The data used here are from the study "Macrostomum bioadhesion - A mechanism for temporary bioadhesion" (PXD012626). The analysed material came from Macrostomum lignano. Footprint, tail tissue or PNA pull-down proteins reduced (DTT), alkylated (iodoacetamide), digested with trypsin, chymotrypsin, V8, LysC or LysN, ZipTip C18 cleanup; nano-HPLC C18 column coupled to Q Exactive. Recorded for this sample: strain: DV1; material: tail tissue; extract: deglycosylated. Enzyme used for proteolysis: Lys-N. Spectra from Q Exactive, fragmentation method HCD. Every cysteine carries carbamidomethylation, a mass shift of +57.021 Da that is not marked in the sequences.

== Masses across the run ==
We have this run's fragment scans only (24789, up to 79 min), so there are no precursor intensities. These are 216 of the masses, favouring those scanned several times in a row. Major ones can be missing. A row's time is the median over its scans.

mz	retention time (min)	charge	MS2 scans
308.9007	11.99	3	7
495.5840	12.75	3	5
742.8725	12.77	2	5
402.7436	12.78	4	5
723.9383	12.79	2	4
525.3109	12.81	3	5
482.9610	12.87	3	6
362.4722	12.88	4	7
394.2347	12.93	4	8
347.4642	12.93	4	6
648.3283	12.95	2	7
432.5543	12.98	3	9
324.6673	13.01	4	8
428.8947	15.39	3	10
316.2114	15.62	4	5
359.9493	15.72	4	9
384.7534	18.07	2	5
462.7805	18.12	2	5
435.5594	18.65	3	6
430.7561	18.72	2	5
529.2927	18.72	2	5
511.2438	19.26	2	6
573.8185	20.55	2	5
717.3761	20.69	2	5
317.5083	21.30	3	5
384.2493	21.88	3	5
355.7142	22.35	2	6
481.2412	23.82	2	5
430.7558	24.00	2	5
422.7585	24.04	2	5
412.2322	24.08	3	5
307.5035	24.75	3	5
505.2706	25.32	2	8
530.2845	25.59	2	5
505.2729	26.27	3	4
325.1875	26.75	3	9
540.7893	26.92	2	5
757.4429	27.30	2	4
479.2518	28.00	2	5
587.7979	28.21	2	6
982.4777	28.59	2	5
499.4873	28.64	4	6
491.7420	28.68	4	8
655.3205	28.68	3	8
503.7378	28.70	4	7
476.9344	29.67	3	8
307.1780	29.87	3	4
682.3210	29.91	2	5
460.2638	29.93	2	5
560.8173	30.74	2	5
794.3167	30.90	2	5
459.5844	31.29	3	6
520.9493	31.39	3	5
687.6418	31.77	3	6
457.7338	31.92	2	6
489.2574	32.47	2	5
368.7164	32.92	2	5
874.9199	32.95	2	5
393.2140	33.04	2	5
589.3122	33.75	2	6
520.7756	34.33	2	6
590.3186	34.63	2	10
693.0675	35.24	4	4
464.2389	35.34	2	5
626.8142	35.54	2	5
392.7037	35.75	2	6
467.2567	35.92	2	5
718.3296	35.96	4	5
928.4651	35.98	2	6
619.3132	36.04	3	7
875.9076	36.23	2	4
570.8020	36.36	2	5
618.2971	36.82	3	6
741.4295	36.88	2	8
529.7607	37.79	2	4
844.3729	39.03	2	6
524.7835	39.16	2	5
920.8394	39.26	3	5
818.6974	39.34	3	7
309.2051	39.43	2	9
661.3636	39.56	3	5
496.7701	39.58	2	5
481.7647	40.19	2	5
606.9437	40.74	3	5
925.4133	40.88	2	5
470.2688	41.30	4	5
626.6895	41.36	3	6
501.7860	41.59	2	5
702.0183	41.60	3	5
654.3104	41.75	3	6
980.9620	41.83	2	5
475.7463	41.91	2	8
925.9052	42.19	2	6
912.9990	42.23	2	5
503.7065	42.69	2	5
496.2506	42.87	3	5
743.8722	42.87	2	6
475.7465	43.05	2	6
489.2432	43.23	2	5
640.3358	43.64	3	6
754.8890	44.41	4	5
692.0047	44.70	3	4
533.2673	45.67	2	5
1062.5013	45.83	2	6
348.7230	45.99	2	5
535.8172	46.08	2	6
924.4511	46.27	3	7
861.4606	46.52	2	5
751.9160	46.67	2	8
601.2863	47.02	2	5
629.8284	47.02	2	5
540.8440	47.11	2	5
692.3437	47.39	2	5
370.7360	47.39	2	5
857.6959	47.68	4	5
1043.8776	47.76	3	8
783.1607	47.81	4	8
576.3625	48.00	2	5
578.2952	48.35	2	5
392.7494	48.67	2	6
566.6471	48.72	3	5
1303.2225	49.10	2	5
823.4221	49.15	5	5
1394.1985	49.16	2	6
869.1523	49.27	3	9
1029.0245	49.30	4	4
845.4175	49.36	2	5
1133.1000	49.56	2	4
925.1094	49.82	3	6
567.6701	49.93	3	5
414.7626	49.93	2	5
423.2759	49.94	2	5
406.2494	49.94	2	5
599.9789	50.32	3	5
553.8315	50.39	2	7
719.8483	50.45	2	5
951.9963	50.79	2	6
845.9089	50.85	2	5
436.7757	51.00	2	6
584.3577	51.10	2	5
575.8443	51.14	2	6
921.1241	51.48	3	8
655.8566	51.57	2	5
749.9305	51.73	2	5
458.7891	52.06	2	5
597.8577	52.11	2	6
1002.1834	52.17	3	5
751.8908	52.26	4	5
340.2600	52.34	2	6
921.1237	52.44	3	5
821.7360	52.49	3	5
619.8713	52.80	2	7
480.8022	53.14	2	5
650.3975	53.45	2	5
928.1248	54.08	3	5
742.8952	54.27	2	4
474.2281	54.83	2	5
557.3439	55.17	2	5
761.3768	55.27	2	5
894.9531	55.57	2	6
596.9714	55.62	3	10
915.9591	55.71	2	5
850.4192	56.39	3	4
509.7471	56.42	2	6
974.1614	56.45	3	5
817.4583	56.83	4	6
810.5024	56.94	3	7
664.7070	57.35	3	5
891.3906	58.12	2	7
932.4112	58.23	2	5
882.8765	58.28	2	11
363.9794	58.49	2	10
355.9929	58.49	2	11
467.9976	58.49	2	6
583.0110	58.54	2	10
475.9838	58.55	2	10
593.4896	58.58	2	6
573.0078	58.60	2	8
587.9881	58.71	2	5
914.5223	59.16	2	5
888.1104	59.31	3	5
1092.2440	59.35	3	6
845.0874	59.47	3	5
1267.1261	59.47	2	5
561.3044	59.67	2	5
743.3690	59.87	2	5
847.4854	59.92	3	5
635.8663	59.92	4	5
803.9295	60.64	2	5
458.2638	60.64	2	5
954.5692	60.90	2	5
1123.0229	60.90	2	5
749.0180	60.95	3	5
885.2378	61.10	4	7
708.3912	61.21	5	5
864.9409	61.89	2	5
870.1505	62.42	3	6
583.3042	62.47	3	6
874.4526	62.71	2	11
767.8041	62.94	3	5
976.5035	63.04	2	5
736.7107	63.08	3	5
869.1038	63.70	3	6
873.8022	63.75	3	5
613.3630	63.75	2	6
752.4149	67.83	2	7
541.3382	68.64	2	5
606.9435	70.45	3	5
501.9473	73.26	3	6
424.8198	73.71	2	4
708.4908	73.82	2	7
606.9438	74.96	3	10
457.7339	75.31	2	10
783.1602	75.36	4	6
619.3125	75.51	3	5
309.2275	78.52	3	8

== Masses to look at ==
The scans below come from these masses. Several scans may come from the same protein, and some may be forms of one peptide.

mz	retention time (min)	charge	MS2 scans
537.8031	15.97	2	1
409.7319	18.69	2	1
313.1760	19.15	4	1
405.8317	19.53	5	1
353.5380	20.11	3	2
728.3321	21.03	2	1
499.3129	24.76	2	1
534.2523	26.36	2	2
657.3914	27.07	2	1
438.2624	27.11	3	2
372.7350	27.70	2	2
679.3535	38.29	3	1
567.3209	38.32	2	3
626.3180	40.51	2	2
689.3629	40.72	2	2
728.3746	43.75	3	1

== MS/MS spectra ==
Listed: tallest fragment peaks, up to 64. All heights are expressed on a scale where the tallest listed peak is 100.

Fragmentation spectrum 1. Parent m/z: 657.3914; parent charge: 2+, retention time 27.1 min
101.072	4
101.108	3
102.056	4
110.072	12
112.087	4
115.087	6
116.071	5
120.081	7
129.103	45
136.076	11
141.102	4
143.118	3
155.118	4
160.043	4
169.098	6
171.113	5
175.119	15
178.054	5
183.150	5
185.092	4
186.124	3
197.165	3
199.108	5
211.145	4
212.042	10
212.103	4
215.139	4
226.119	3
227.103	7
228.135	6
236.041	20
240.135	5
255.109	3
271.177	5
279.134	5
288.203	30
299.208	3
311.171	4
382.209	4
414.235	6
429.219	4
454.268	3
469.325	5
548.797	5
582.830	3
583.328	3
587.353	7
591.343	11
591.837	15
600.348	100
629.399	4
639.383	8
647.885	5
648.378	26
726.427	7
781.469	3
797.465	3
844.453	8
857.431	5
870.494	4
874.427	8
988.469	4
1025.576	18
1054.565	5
Best candidate: KLARGAEALDRL at M+1 [probable]
From: Large ribosomal subunit protein uL13 (BOX15_Mlig015828g2, A0A267DSJ1)
Annotated peaks: y_2 288.203; parent-NH3 2+ 648.378; b_10 1025.576; b_11 2+ 591.343; y_8 844.453; b_7 726.427; y_5 587.353; y_2-NH3 271.177; b_4 469.325; parent-H2O 2+ 647.885; y_10-NH3 1054.565; imm(R-NH3) 112.087; imm(E) 102.056; b_11-NH3 2+ iso1 583.328; b_11-NH3 2+ 582.830; a_1 101.108; b_8 797.465

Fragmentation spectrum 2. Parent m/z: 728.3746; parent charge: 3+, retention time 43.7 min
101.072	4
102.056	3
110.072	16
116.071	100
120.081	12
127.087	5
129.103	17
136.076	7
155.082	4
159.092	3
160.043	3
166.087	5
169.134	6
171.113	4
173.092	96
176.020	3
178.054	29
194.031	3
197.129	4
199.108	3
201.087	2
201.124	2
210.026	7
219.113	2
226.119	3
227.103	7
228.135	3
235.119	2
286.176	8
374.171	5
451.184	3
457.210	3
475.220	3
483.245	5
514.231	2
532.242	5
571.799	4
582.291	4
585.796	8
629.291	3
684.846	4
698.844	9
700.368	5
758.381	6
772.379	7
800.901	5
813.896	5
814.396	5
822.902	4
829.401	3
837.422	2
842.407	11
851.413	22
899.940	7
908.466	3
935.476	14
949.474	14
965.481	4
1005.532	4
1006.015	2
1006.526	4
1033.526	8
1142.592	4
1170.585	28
Best candidate: FALGRTCQVHPEFTGPVLGP [secure]
From: Calponin-homology (CH) domain-containing protein (A0A1I8FUG4)
Annotated peaks: y_1 116.071; y_2 173.092; b_10 1170.585; b_15 2+ 851.413; imm(H) 110.072; b_17 2+ 949.474; imm(F) 120.081; b_15-H2O 2+ 842.407; b_12 2+ 698.844; b_10 2+ 585.796; y_3 286.176; b_9 1033.526; b_16 2+ 899.940; b_13 2+ 772.379; PE internal 227.103; PV-CO internal 169.134; b_14-NH3 2+ 814.396; PEFTG internal 532.242; PEF internal 374.171; b_14-H2O 2+ 813.896; b_14 2+ 822.902; a_10 1142.592; b_18 2+ iso1 1006.526; LG internal 171.113; PV internal 197.129; imm(Q) 101.072; y_2-H2O 155.082; a_9 1005.532; PEFTGP internal 629.291; PE-CO internal 199.108; QV internal 228.135; PEFT internal 475.220; imm(E) 102.056; b_18 2+ 1006.015; b_2 219.113; HP internal 235.119

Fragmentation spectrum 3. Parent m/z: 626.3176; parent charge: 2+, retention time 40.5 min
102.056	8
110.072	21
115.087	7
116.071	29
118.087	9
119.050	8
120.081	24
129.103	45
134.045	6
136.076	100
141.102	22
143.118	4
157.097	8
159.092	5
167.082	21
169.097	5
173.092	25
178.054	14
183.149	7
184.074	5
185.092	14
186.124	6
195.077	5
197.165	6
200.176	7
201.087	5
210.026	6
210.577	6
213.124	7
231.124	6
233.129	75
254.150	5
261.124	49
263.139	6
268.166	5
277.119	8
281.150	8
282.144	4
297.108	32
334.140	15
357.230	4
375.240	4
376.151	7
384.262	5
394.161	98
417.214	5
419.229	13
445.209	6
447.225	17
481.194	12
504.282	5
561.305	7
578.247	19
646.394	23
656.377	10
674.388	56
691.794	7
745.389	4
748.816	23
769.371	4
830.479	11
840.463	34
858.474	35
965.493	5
Best candidate: KVFEGIPSPYD [secure]
From: Large ribosomal subunit protein uL13 (BOX15_Mlig015828g2, A0A267DSJ1)
Annotated peaks: imm(Y) 136.076; y_3 394.161; PY-CO internal 233.129; b_6 674.388; PY internal 261.124; b_8 858.474; b_8-H2O 840.463; y_2 297.108; imm(F) 120.081; a_6 646.394; PS-H2O internal 167.082; y_5 578.247; FEGI internal 447.225; FEG internal 334.140; PS internal 185.092; y_4 481.194; a_8 830.479; b_6-H2O 656.377; PS-CO internal 157.097; FE internal 277.119; imm(E) 102.056; a_2 200.176; b_5 561.305; y_3-H2O 376.151; y_1 134.045; PSPY internal 445.209; b_4 504.282; GIP internal 268.166; b_3-H2O 357.230; PSP internal 282.144; b_3 375.240

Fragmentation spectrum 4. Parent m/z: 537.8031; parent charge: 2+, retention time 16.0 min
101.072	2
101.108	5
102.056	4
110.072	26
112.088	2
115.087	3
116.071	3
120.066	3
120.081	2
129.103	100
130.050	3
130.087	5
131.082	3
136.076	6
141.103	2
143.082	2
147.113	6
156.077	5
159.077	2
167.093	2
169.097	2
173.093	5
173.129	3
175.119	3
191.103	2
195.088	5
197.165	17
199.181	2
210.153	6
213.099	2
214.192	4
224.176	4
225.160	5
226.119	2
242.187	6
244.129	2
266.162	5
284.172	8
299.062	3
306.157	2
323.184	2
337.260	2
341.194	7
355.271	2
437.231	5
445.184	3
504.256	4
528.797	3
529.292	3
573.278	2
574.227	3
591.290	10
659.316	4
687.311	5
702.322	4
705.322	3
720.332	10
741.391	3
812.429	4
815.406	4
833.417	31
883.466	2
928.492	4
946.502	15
Best candidate: KIIESYGHK [secure]
From: Large ribosomal subunit protein uL13 (BOX15_Mlig015828g2, A0A267DSJ1)
Annotated peaks: y_1-H2O 129.103; y_7 833.417; imm(H) 110.072; y_8 946.502; y_5 591.290; y_6 720.332; y_2 284.172; y_3 341.194; y_1 147.113; b_2 242.187; imm(Y) 136.076; a_1 101.108; y_2-H2O 266.162; y_1-NH3 130.087; GH internal 195.088; b_2-NH3 225.160; y_7-H2O 815.406; y_6-H2O 702.322; b_2-H2O 224.176; y_4 504.256; imm(E) 102.056; a_2 214.192; b_8 928.492; parent-NH3 2+ 529.292; parent-H2O 2+ 528.797; SYGH internal 445.184; b_3 355.271; GH-CO internal 167.093; y_3-H2O 323.184; b_3-H2O 337.260; y_5-H2O 573.278

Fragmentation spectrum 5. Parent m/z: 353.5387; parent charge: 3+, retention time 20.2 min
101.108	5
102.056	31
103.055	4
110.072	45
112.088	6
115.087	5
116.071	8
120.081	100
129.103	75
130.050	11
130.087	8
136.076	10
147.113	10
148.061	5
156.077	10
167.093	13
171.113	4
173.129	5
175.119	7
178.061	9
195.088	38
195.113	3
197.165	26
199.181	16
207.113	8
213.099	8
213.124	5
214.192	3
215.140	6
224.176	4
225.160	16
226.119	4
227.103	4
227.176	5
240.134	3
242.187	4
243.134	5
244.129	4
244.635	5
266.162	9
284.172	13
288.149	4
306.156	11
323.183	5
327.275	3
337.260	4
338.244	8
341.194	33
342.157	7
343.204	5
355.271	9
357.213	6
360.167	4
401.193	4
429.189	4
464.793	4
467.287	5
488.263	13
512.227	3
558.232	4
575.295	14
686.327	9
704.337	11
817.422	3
Best candidate: KIIESFGHK [secure]
From: a variant or close relative of Large ribosomal subunit protein uL13 (BOX15_Mlig015828g2, A0A267DSJ1)
Annotated peaks: imm(F) 120.081; y_1-H2O 129.103; imm(H) 110.072; GH internal 195.088; y_3 341.194; imm(E) 102.056; b_2-NH3 225.160; II-CO internal 199.181; y_5 575.295; GH-CO internal 167.093; y_4 488.263; y_2 284.172; y_6 704.337; y_1 147.113; b_3 355.271; y_2-H2O 266.162; y_6-H2O 686.327; b_3-NH3 338.244; y_1-NH3 130.087; FGH internal 342.157; IE-CO internal 215.140; y_4 2+ 244.635; a_1 101.108; y_3-H2O 323.183; II internal 227.176; IE internal 243.134; b_4-NH3 467.287; b_3-H2O 337.260; SFGH internal 429.189; y_5 2+ 288.149; b_2-H2O 224.176; b_2 242.187; y_7 817.422; a_2 214.192; a_3 327.275

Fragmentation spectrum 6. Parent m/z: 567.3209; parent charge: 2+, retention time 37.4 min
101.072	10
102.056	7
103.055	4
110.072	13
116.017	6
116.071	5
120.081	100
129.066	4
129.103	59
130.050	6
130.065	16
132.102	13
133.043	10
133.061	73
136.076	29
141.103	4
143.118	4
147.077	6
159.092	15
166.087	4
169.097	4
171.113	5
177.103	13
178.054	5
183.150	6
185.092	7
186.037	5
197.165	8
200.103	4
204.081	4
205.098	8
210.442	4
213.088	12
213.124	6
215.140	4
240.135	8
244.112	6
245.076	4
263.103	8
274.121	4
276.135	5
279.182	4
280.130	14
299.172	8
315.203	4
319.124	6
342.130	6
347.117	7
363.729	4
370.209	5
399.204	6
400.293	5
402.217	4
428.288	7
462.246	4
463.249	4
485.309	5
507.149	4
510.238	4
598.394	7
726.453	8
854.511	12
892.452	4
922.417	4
Best candidate: KSVIGLQAGFN [secure]
From: Calponin-homology (CH) domain-containing protein (A0A1I8FUG4)
Annotated peaks: imm(F) 120.081; y_1 133.061; y_2 280.130; b_9 854.511; imm(Q) 101.072; y_2-NH3 263.103; b_7 726.453; GLQ internal 299.172; b_6 598.394; b_4 428.288; b_5 485.309; AGF internal 276.135; a_4 400.293; GLQA internal 370.209; b_7 2+ 363.729; b_3 315.203

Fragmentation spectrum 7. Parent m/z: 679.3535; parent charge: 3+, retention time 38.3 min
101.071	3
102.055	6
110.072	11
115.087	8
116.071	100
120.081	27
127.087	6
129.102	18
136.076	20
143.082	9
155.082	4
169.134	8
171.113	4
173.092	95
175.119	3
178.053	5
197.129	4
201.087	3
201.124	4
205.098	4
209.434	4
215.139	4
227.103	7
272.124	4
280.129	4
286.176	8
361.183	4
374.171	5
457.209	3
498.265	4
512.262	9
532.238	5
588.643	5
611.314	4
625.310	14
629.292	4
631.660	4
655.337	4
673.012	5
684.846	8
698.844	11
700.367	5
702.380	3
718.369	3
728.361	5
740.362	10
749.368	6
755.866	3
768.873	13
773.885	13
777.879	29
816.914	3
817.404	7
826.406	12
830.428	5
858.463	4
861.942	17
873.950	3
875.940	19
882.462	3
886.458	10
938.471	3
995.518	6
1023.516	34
Compared with scan 2, the neutral mass is about 147.06 Da lighter. Recurring here: scan 2's y_1, y_2 and y_3. Moved by the same mass, divided by the ion's charge: that scan's b_9 to 886.458 (b_8 here), b_10 to 1023.516 (b_9 here), b_10 2+ to 512.262 (b_9 2+ here), b_12 2+ to 625.310 (b_11 2+ here), b_13 2+ to 698.844 (b_12 2+ here).
Best candidate: ALGRTCQVHPEFTGPVLGP [secure]
From: Calponin-homology (CH) domain-containing protein (A0A1I8FUG4)
Annotated peaks: y_1 116.071; y_2 173.092; b_9 1023.516; b_14 2+ 777.879; imm(F) 120.081; b_16 2+ 875.940; b_11 2+ 625.310; b_14-H2O 2+ 768.873; b_15 2+ 826.406; b_12 2+ 698.844; imm(H) 110.072; b_13-H2O 2+ 740.362; b_8 886.458; b_9 2+ 512.262; y_3 286.176; PV-CO internal 169.134; PE internal 227.103; b_15-H2O 2+ 817.404; imm(E) 102.055; b_13 2+ 749.368; y_10-H2O 995.518; PEFTG internal 532.238; PEF internal 374.171; PV internal 197.129; a_8 858.463; y_2-H2O 155.082; PEFTGP internal 629.292; LG internal 171.113; imm(Q) 101.071

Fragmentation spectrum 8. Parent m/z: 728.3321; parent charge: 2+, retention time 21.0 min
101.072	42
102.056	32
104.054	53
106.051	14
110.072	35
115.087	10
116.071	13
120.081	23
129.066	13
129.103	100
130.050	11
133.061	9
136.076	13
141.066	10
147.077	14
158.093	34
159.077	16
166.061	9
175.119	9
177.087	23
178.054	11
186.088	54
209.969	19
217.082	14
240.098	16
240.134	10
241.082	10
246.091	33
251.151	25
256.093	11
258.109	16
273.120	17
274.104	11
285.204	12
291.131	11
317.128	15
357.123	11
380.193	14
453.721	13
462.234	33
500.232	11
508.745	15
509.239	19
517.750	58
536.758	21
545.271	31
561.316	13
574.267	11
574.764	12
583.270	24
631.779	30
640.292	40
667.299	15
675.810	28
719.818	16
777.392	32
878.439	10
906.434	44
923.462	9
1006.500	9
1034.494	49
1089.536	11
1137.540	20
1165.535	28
Best candidate: KREFSEEQMNAS [secure]
From: Calponin-homology (CH) domain-containing protein (A0A1I8FUG4)
Annotated peaks: b_8 2+ 517.750; NA internal 186.088; imm(M) 104.054; b_8 1034.494; b_7 906.434; imm(Q) 101.072; b_10 2+ 640.292; NA-CO internal 158.093; MN internal 246.091; imm(E) 102.056; b_6 777.392; b_10-NH3 2+ 631.779; b_9 1165.535; b_11 2+ 675.810; b_9 2+ 583.270; y_2 177.087; imm(F) 120.081; a_9 1137.540; b_8-NH3 2+ 509.239; y_3-H2O 273.120; EQ-H2O internal 240.098; EQ internal 258.109; y_2-H2O 159.077; parent-NH3 2+ 719.818; b_8-H2O 2+ 508.745; b_11-NH3 2+ 667.299; MNA internal 317.128; SE internal 217.082; b_6-H2O 2+ 380.193; y_1 106.051; b_7 2+ 453.721; b_4 561.316; b_2 285.204; b_9-H2O 2+ iso1 574.764; b_9-H2O 2+ 574.267; y_3 291.131; y_3-NH3 274.104; a_7 878.439; a_8 1006.500

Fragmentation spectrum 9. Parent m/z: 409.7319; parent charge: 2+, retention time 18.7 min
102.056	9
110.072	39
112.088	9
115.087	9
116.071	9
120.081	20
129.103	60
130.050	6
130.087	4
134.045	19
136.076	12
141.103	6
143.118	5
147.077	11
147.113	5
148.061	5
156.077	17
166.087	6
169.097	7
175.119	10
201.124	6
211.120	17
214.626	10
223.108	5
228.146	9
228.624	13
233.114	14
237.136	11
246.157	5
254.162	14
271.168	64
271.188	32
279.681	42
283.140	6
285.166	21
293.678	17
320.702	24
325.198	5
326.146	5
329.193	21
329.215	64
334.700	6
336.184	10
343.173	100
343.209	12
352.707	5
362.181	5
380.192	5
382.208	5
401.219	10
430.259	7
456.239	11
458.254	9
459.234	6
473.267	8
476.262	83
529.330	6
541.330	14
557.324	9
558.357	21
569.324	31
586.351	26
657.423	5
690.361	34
Best candidate: KGRMIVD [secure]
From: Calponin-homology (CH) domain-containing protein (A0A1I8FUG4)
Annotated peaks: y_6 690.361; b_5-NH3 569.324; b_5 586.351; b_5-NH3 2+ 285.166; a_5 558.357; y_1 134.045; b_5 2+ 293.678; y_2 233.114; b_4-NH3 2+ 228.624; b_6 2+ 343.209; b_4-NH3 456.239; b_4 2+ 237.136; parent-NH3 2+ 401.219; GRMI internal 458.254; imm(R-NH3) 112.088; b_4 473.267; b_2-NH3 169.097; b_6-NH3 2+ 334.700; b_3-NH3 325.198

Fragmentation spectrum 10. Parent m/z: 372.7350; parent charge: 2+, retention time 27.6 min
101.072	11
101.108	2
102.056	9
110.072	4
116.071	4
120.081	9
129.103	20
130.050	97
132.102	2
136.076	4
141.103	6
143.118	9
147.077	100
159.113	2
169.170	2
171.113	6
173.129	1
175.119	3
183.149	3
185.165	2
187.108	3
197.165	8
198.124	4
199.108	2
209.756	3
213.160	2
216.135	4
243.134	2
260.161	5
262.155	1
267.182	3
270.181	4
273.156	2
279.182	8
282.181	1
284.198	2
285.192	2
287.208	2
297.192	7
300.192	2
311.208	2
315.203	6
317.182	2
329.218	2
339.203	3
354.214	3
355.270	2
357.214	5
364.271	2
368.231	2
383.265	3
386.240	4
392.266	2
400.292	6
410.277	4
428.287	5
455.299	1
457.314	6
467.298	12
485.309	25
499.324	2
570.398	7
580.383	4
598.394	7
Relative to scan 6, the neutral mass is about 389.17 Da lighter. The peaks in common include scan 6's b_3, b_4, b_5 and b_6.
Best candidate: KSVIGLQ [secure]
From: Calponin-homology (CH) domain-containing protein (A0A1I8FUG4)
Annotated peaks: y_1 147.077; y_1-NH3 130.050; b_5 485.309; b_5-H2O 467.298; imm(Q) 101.072; IG-CO internal 143.118; b_3-H2O 297.192; b_6 598.394; a_6 570.398; a_5 457.314; IG internal 171.113; a_4 400.292; b_3 315.203; b_4 428.287; y_2 260.161; SVIG internal 357.214; b_2 216.135; VIG internal 270.181; b_4-H2O 410.277; b_6-H2O 580.383; b_2-H2O 198.124; VIGL internal 383.265; SV internal 187.108; IGL internal 284.198; a_3 287.208; VI internal 213.160; a_1 101.108; SV-CO internal 159.113; VI-CO internal 185.165; y_3 317.182; y_2-NH3 243.134; b_2-NH3 199.108; SVI internal 300.192; SVI-H2O internal 282.181

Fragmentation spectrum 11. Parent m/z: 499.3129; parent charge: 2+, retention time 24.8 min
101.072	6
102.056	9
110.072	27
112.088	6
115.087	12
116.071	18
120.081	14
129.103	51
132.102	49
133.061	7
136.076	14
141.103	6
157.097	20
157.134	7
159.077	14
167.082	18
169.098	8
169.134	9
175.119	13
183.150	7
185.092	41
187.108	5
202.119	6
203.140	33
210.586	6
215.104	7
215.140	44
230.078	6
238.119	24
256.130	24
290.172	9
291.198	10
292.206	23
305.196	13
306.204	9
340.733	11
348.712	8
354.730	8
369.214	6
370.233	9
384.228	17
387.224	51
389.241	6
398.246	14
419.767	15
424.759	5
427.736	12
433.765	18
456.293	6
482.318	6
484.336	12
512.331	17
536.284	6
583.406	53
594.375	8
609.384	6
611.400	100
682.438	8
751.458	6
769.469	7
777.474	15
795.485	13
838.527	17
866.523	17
Best candidate: KRQVVPSAL [secure]
From: Large ribosomal subunit protein uL13 (BOX15_Mlig015828g2, A0A267DSJ1)
Annotated peaks: b_5 611.400; a_5 583.406; y_4 387.224; y_1 132.102; y_2 203.140; PSA-H2O internal 238.119; PSA internal 256.130; b_8 2+ 433.765; b_4 512.331; a_8 838.527; b_8 866.523; b_7-H2O 777.474; b_7 2+ 398.246; b_7 795.485; a_4 484.336; b_5 2+ 306.204; y_3 290.172; b_5-NH3 594.375; b_6 2+ 354.730; y_4-H2O 369.214; imm(Q) 101.072; imm(R-NH3) 112.088; b_7-H2O 2+ 389.241; b_8-H2O 2+ 424.759

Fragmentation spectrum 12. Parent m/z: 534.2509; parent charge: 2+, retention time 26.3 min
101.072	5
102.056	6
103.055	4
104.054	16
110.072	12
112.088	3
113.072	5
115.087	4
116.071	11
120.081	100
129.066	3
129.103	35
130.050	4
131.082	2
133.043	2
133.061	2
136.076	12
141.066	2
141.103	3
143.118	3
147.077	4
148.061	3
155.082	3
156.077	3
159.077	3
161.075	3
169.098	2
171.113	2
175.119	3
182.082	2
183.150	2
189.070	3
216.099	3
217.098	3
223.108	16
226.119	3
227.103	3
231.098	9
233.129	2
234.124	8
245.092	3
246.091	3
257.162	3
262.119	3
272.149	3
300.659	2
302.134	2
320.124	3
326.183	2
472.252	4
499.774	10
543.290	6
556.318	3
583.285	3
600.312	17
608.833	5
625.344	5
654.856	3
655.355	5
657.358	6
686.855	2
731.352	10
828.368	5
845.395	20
Best candidate: KGASQAGMNFG [probable]
From: Calponin-homology (CH) domain-containing protein (A0A1I8FUG4)
Annotated peaks: imm(F) 120.081; b_9 845.395; b_7 600.312; y_2 223.108; imm(M) 104.054; b_8 731.352; NF-CO internal 234.124; b_6 543.290; imm(Q) 101.072; b_9-NH3 828.368; b_5 472.252; y_3-NH3 320.124; NF internal 262.119; GM-CO internal 161.075; b_6 2+ 272.149; GA internal 129.066; MN internal 246.091; SQ internal 216.099; AS internal 159.077; b_7-NH3 583.285; GM internal 189.070; b_3 257.162; AS-CO internal 131.082; b_2-NH3 169.098; b_4-H2O 326.183; b_7 2+ 300.659; AS-H2O internal 141.066

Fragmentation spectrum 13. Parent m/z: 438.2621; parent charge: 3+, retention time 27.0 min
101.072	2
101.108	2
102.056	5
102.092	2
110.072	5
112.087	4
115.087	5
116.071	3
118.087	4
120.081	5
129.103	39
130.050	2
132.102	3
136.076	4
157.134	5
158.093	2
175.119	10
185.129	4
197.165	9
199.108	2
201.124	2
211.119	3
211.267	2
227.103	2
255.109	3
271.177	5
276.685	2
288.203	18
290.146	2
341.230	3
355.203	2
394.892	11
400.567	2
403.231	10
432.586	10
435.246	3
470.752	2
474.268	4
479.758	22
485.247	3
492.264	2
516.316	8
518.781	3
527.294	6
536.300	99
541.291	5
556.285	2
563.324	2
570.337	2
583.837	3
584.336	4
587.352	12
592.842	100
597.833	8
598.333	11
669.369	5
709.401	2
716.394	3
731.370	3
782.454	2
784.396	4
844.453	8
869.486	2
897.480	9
Best candidate: KLARGAEALDRL [secure]
From: Large ribosomal subunit protein uL13 (BOX15_Mlig015828g2, A0A267DSJ1)
Annotated peaks: y_11 2+ 592.842; y_10 2+ 536.300; y_2 288.203; y_5 587.352; parent-NH3 3+ 432.586; y_3 403.231; y_4 516.316; y_8 844.453; y_10-H2O 2+ 527.294; LA-CO internal 157.134; y_2-NH3 271.177; imm(E) 102.056; y_11-H2O 2+ iso1 584.336; imm(R-NH3) 112.087; LA internal 185.129; y_11-H2O 2+ 583.837; y_6 716.394; y_1 132.102; LAR internal 341.230; b_7-NH3 709.401; b_7-NH3 2+ 355.203; y_9-NH3 2+ 492.264; a_1 101.108

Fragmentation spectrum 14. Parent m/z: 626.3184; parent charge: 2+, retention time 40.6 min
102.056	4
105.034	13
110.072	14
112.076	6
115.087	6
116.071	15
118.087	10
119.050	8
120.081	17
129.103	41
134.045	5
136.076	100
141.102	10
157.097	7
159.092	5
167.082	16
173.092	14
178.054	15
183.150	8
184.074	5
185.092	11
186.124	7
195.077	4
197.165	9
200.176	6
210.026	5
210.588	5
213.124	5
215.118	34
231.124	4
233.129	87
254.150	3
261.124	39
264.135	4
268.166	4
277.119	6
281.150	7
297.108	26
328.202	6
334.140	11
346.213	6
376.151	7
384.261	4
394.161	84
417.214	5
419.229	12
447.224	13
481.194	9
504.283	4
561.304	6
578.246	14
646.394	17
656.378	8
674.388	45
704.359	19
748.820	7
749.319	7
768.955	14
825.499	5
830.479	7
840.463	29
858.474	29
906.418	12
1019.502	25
Same precursor as scan 3 and at about the same time. Recurring here: that scan's b_5, b_6, b_8, y_1, y_2, y_3, y_4 and y_5.
Best candidate: KVFEGIPSPYD [secure]
From: Large ribosomal subunit protein uL13 (BOX15_Mlig015828g2, A0A267DSJ1)
Annotated peaks: imm(Y) 136.076; y_3 394.161; b_6 674.388; b_8-H2O 840.463; b_8 858.474; y_2 297.108; a_6 646.394; imm(F) 120.081; y_5 578.246; FEGI internal 447.224; FEG internal 334.140; y_4 481.194; b_6-H2O 656.378; a_8 830.479; y_3-H2O 376.151; a_2 200.176; b_5 561.304; y_1 134.045; imm(E) 102.056; GIP internal 268.166; b_4 504.283

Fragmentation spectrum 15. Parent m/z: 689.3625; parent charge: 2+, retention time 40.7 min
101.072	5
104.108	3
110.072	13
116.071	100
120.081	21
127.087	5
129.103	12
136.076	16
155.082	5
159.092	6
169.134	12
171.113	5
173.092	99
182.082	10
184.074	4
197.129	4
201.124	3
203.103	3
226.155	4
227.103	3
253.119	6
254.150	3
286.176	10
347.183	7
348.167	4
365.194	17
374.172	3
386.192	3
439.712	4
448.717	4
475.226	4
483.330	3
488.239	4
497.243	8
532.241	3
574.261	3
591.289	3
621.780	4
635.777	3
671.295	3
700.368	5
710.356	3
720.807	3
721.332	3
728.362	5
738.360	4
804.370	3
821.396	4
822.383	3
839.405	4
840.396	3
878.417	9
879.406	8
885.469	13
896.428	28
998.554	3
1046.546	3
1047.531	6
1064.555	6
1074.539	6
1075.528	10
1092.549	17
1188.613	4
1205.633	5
Compared with scan 7, this peptide measures about 658.33 Da lighter. Shared peaks include that scan's y_1, y_2 and y_3. Moved by the same mass, divided by the ion's charge: that scan's b_9 to 365.194 (b_3 here), b_14 2+ to 448.717 (b_8 2+ here), b_15 2+ to 497.243 (b_9 2+ here).
Best candidate: QVHPEFTGPVLGP [secure]
From: Calponin-homology (CH) domain-containing protein (A0A1I8FUG4)
Annotated peaks: y_1 116.071; y_2 173.092; b_8 896.428; imm(F) 120.081; b_3 365.194; b_10 1092.549; imm(H) 110.072; PV-CO internal 169.134; y_3 286.176; b_10-NH3 1075.528; b_8-H2O 878.417; b_9 2+ 497.243; b_8-NH3 879.406; b_3-H2O 347.183; a_10 1064.555; b_10-H2O 1074.539; a_1 101.072; b_11 1205.633; y_2-H2O 155.082; LG internal 171.113; b_3-NH3 348.167; b_7 839.405; b_6 738.360; b_9-H2O 2+ 488.239; b_8-H2O 2+ 439.712; b_8 2+ 448.717; b_7-H2O 821.396; PV internal 197.129; b_11-NH3 1188.613; PEFTG internal 532.241; b_5 591.289; PEF internal 374.172; b_5-NH3 574.261; b_7-NH3 822.383; GPV internal 254.150; b_6-NH3 721.332; PE internal 227.103

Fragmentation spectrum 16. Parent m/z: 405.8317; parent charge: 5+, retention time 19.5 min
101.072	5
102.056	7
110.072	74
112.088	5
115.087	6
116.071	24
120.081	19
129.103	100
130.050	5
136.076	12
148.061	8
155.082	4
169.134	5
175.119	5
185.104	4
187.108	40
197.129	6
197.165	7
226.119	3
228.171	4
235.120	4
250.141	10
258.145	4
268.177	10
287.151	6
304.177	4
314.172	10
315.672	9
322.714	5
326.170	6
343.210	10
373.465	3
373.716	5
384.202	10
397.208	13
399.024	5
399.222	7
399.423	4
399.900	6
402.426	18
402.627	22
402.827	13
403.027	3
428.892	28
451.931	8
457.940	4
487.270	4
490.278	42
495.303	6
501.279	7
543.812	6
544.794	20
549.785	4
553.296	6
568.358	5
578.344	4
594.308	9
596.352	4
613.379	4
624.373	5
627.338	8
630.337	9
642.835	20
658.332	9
Best candidate: KRLNTKPSRGPYHFRAP [secure]
From: Large ribosomal subunit protein uL13 (BOX15_Mlig015828g2, A0A267DSJ1)
Annotated peaks: imm(H) 110.072; y_4 490.278; y_2 187.108; y_11 3+ 428.892; y_1 116.071; parent-NH3 5+ iso1 402.627; y_11 2+ 642.835; imm(F) 120.081; parent-NH3 5+ 402.426; parent-NH3 5+ iso2 402.827; imm(Y) 136.076; y_5 2+ 314.172; y_3 343.210; b_2-NH3 268.177; PSRGPY internal 658.332; y_10 2+ 594.308; y_5 627.338; b_4-NH3 495.303; imm(R-NH3) 112.088; b_5-NH3 596.352; GP internal 155.082; b_5 613.379; FR internal 304.177; parent-NH3 5+ iso3 403.027

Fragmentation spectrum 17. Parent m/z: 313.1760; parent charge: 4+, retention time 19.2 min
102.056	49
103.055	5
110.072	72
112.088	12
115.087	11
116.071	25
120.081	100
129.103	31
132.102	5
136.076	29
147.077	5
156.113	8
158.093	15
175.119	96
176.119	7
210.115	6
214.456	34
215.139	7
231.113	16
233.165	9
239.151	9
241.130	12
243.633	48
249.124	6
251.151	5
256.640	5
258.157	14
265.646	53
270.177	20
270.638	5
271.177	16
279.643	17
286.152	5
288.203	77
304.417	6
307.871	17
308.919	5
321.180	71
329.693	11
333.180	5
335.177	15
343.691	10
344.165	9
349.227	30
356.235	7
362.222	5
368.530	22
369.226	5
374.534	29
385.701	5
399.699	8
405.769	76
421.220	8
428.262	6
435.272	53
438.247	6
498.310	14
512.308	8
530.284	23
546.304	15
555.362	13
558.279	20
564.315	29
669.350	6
Best candidate: KTRYHEFLR [secure]
From: Large ribosomal subunit protein uL13 (BOX15_Mlig015828g2, A0A267DSJ1)
Annotated peaks: imm(F) 120.081; y_1 175.119; y_2 288.203; imm(H) 110.072; y_3 435.272; imm(E) 102.056; y_4 564.315; y_8 3+ 374.534; imm(Y) 136.076; TRYH internal 558.279; y_2-NH3 271.177; b_5-NH3 2+ 335.177; y_1-NH3 158.093; y_4-H2O 546.304; TR internal 258.157; imm(R-NH3) 112.088; b_5 2+ 343.691; b_6-NH3 2+ 399.699; TRY internal 421.220; b_5-NH3 669.350; b_3-NH3 369.226; parent-NH3 4+ 308.919

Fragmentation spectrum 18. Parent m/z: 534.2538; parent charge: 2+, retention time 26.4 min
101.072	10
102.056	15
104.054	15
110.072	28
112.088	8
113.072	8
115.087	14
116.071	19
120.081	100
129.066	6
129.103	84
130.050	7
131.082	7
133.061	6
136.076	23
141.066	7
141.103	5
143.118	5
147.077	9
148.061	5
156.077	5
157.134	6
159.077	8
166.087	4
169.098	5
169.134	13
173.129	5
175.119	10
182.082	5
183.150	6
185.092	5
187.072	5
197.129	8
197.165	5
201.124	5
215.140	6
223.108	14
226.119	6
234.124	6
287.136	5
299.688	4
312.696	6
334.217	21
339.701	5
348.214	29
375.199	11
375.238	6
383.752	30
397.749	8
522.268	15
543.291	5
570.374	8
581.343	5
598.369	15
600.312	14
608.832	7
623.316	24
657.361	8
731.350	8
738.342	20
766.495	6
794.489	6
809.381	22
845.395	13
Same precursor as scan 12 and at about the same time. Shared peaks include scan 12's b_6, b_7, b_8, b_9 and y_2.
Best candidate: KGASQAGMNFG [favoured]
From: Calponin-homology (CH) domain-containing protein (A0A1I8FUG4), if the peptide is right
Annotated peaks: imm(F) 120.081; imm(M) 104.054; y_2 223.108; b_7 600.312; b_9 845.395; imm(Q) 101.072; b_8 731.350; b_6 543.291; ASQ internal 287.136; b_2-NH3 169.098
Apparently also in the isolation window: KLREAPVADTFARE, 3+, precursor 534.96. Ions: y_1 148.061; y_3 375.199; y_4 522.268; b_5 598.369; y_5 623.316; y_6 738.342; b_7 794.489; y_7 809.381

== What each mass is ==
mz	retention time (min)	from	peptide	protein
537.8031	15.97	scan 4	KIIESYGHK	Large ribosomal subunit protein uL13 (A0A267DSJ1)
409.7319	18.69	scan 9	KGRMIVD	Calponin-homology (CH) domain-containing protein (A0A1I8FUG4)
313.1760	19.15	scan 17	KTRYHEFLR	Large ribosomal subunit protein uL13 (A0A267DSJ1)
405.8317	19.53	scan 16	KRLNTKPSRGPYHFRAP	Large ribosomal subunit protein uL13 (A0A267DSJ1)
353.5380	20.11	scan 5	KIIESFGHK	a variant or close relative of Large ribosomal subunit protein uL13 (A0A267DSJ1)
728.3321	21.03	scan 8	KREFSEEQMNAS	Calponin-homology (CH) domain-containing protein (A0A1I8FUG4)
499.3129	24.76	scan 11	KRQVVPSAL	Large ribosomal subunit protein uL13 (A0A267DSJ1)
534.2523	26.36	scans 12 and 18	KGASQAGMNFG	Calponin-homology (CH) domain-containing protein (A0A1I8FUG4)
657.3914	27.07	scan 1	KLARGAEALDRL at M+1	Large ribosomal subunit protein uL13 (A0A267DSJ1)
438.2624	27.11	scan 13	KLARGAEALDRL	Large ribosomal subunit protein uL13 (A0A267DSJ1)
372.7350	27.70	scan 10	KSVIGLQ	Calponin-homology (CH) domain-containing protein (A0A1I8FUG4)
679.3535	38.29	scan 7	ALGRTCQVHPEFTGPVLGP	Calponin-homology (CH) domain-containing protein (A0A1I8FUG4)
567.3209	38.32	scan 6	KSVIGLQAGFN	Calponin-homology (CH) domain-containing protein (A0A1I8FUG4)
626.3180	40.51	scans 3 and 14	KVFEGIPSPYD	Large ribosomal subunit protein uL13 (A0A267DSJ1)
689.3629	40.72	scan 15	QVHPEFTGPVLGP	Calponin-homology (CH) domain-containing protein (A0A1I8FUG4)
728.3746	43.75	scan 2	FALGRTCQVHPEFTGPVLGP	Calponin-homology (CH) domain-containing protein (A0A1I8FUG4)

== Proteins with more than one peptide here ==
- Scans 1, 3, 4, 5, 11, 13, 14, 16 and 17: 7 peptides of Large ribosomal subunit protein uL13 (BOX15_Mlig015828g2, A0A267DSJ1) or of its close relatives.
- Scans 2, 6, 7, 8, 9, 10, 12 and 15: 8 peptides of Calponin-homology (CH) domain-containing protein (A0A1I8FUG4). These scans cover residues 124-143 and 150-190 of its 190 residues. Scan 18 may belong here too.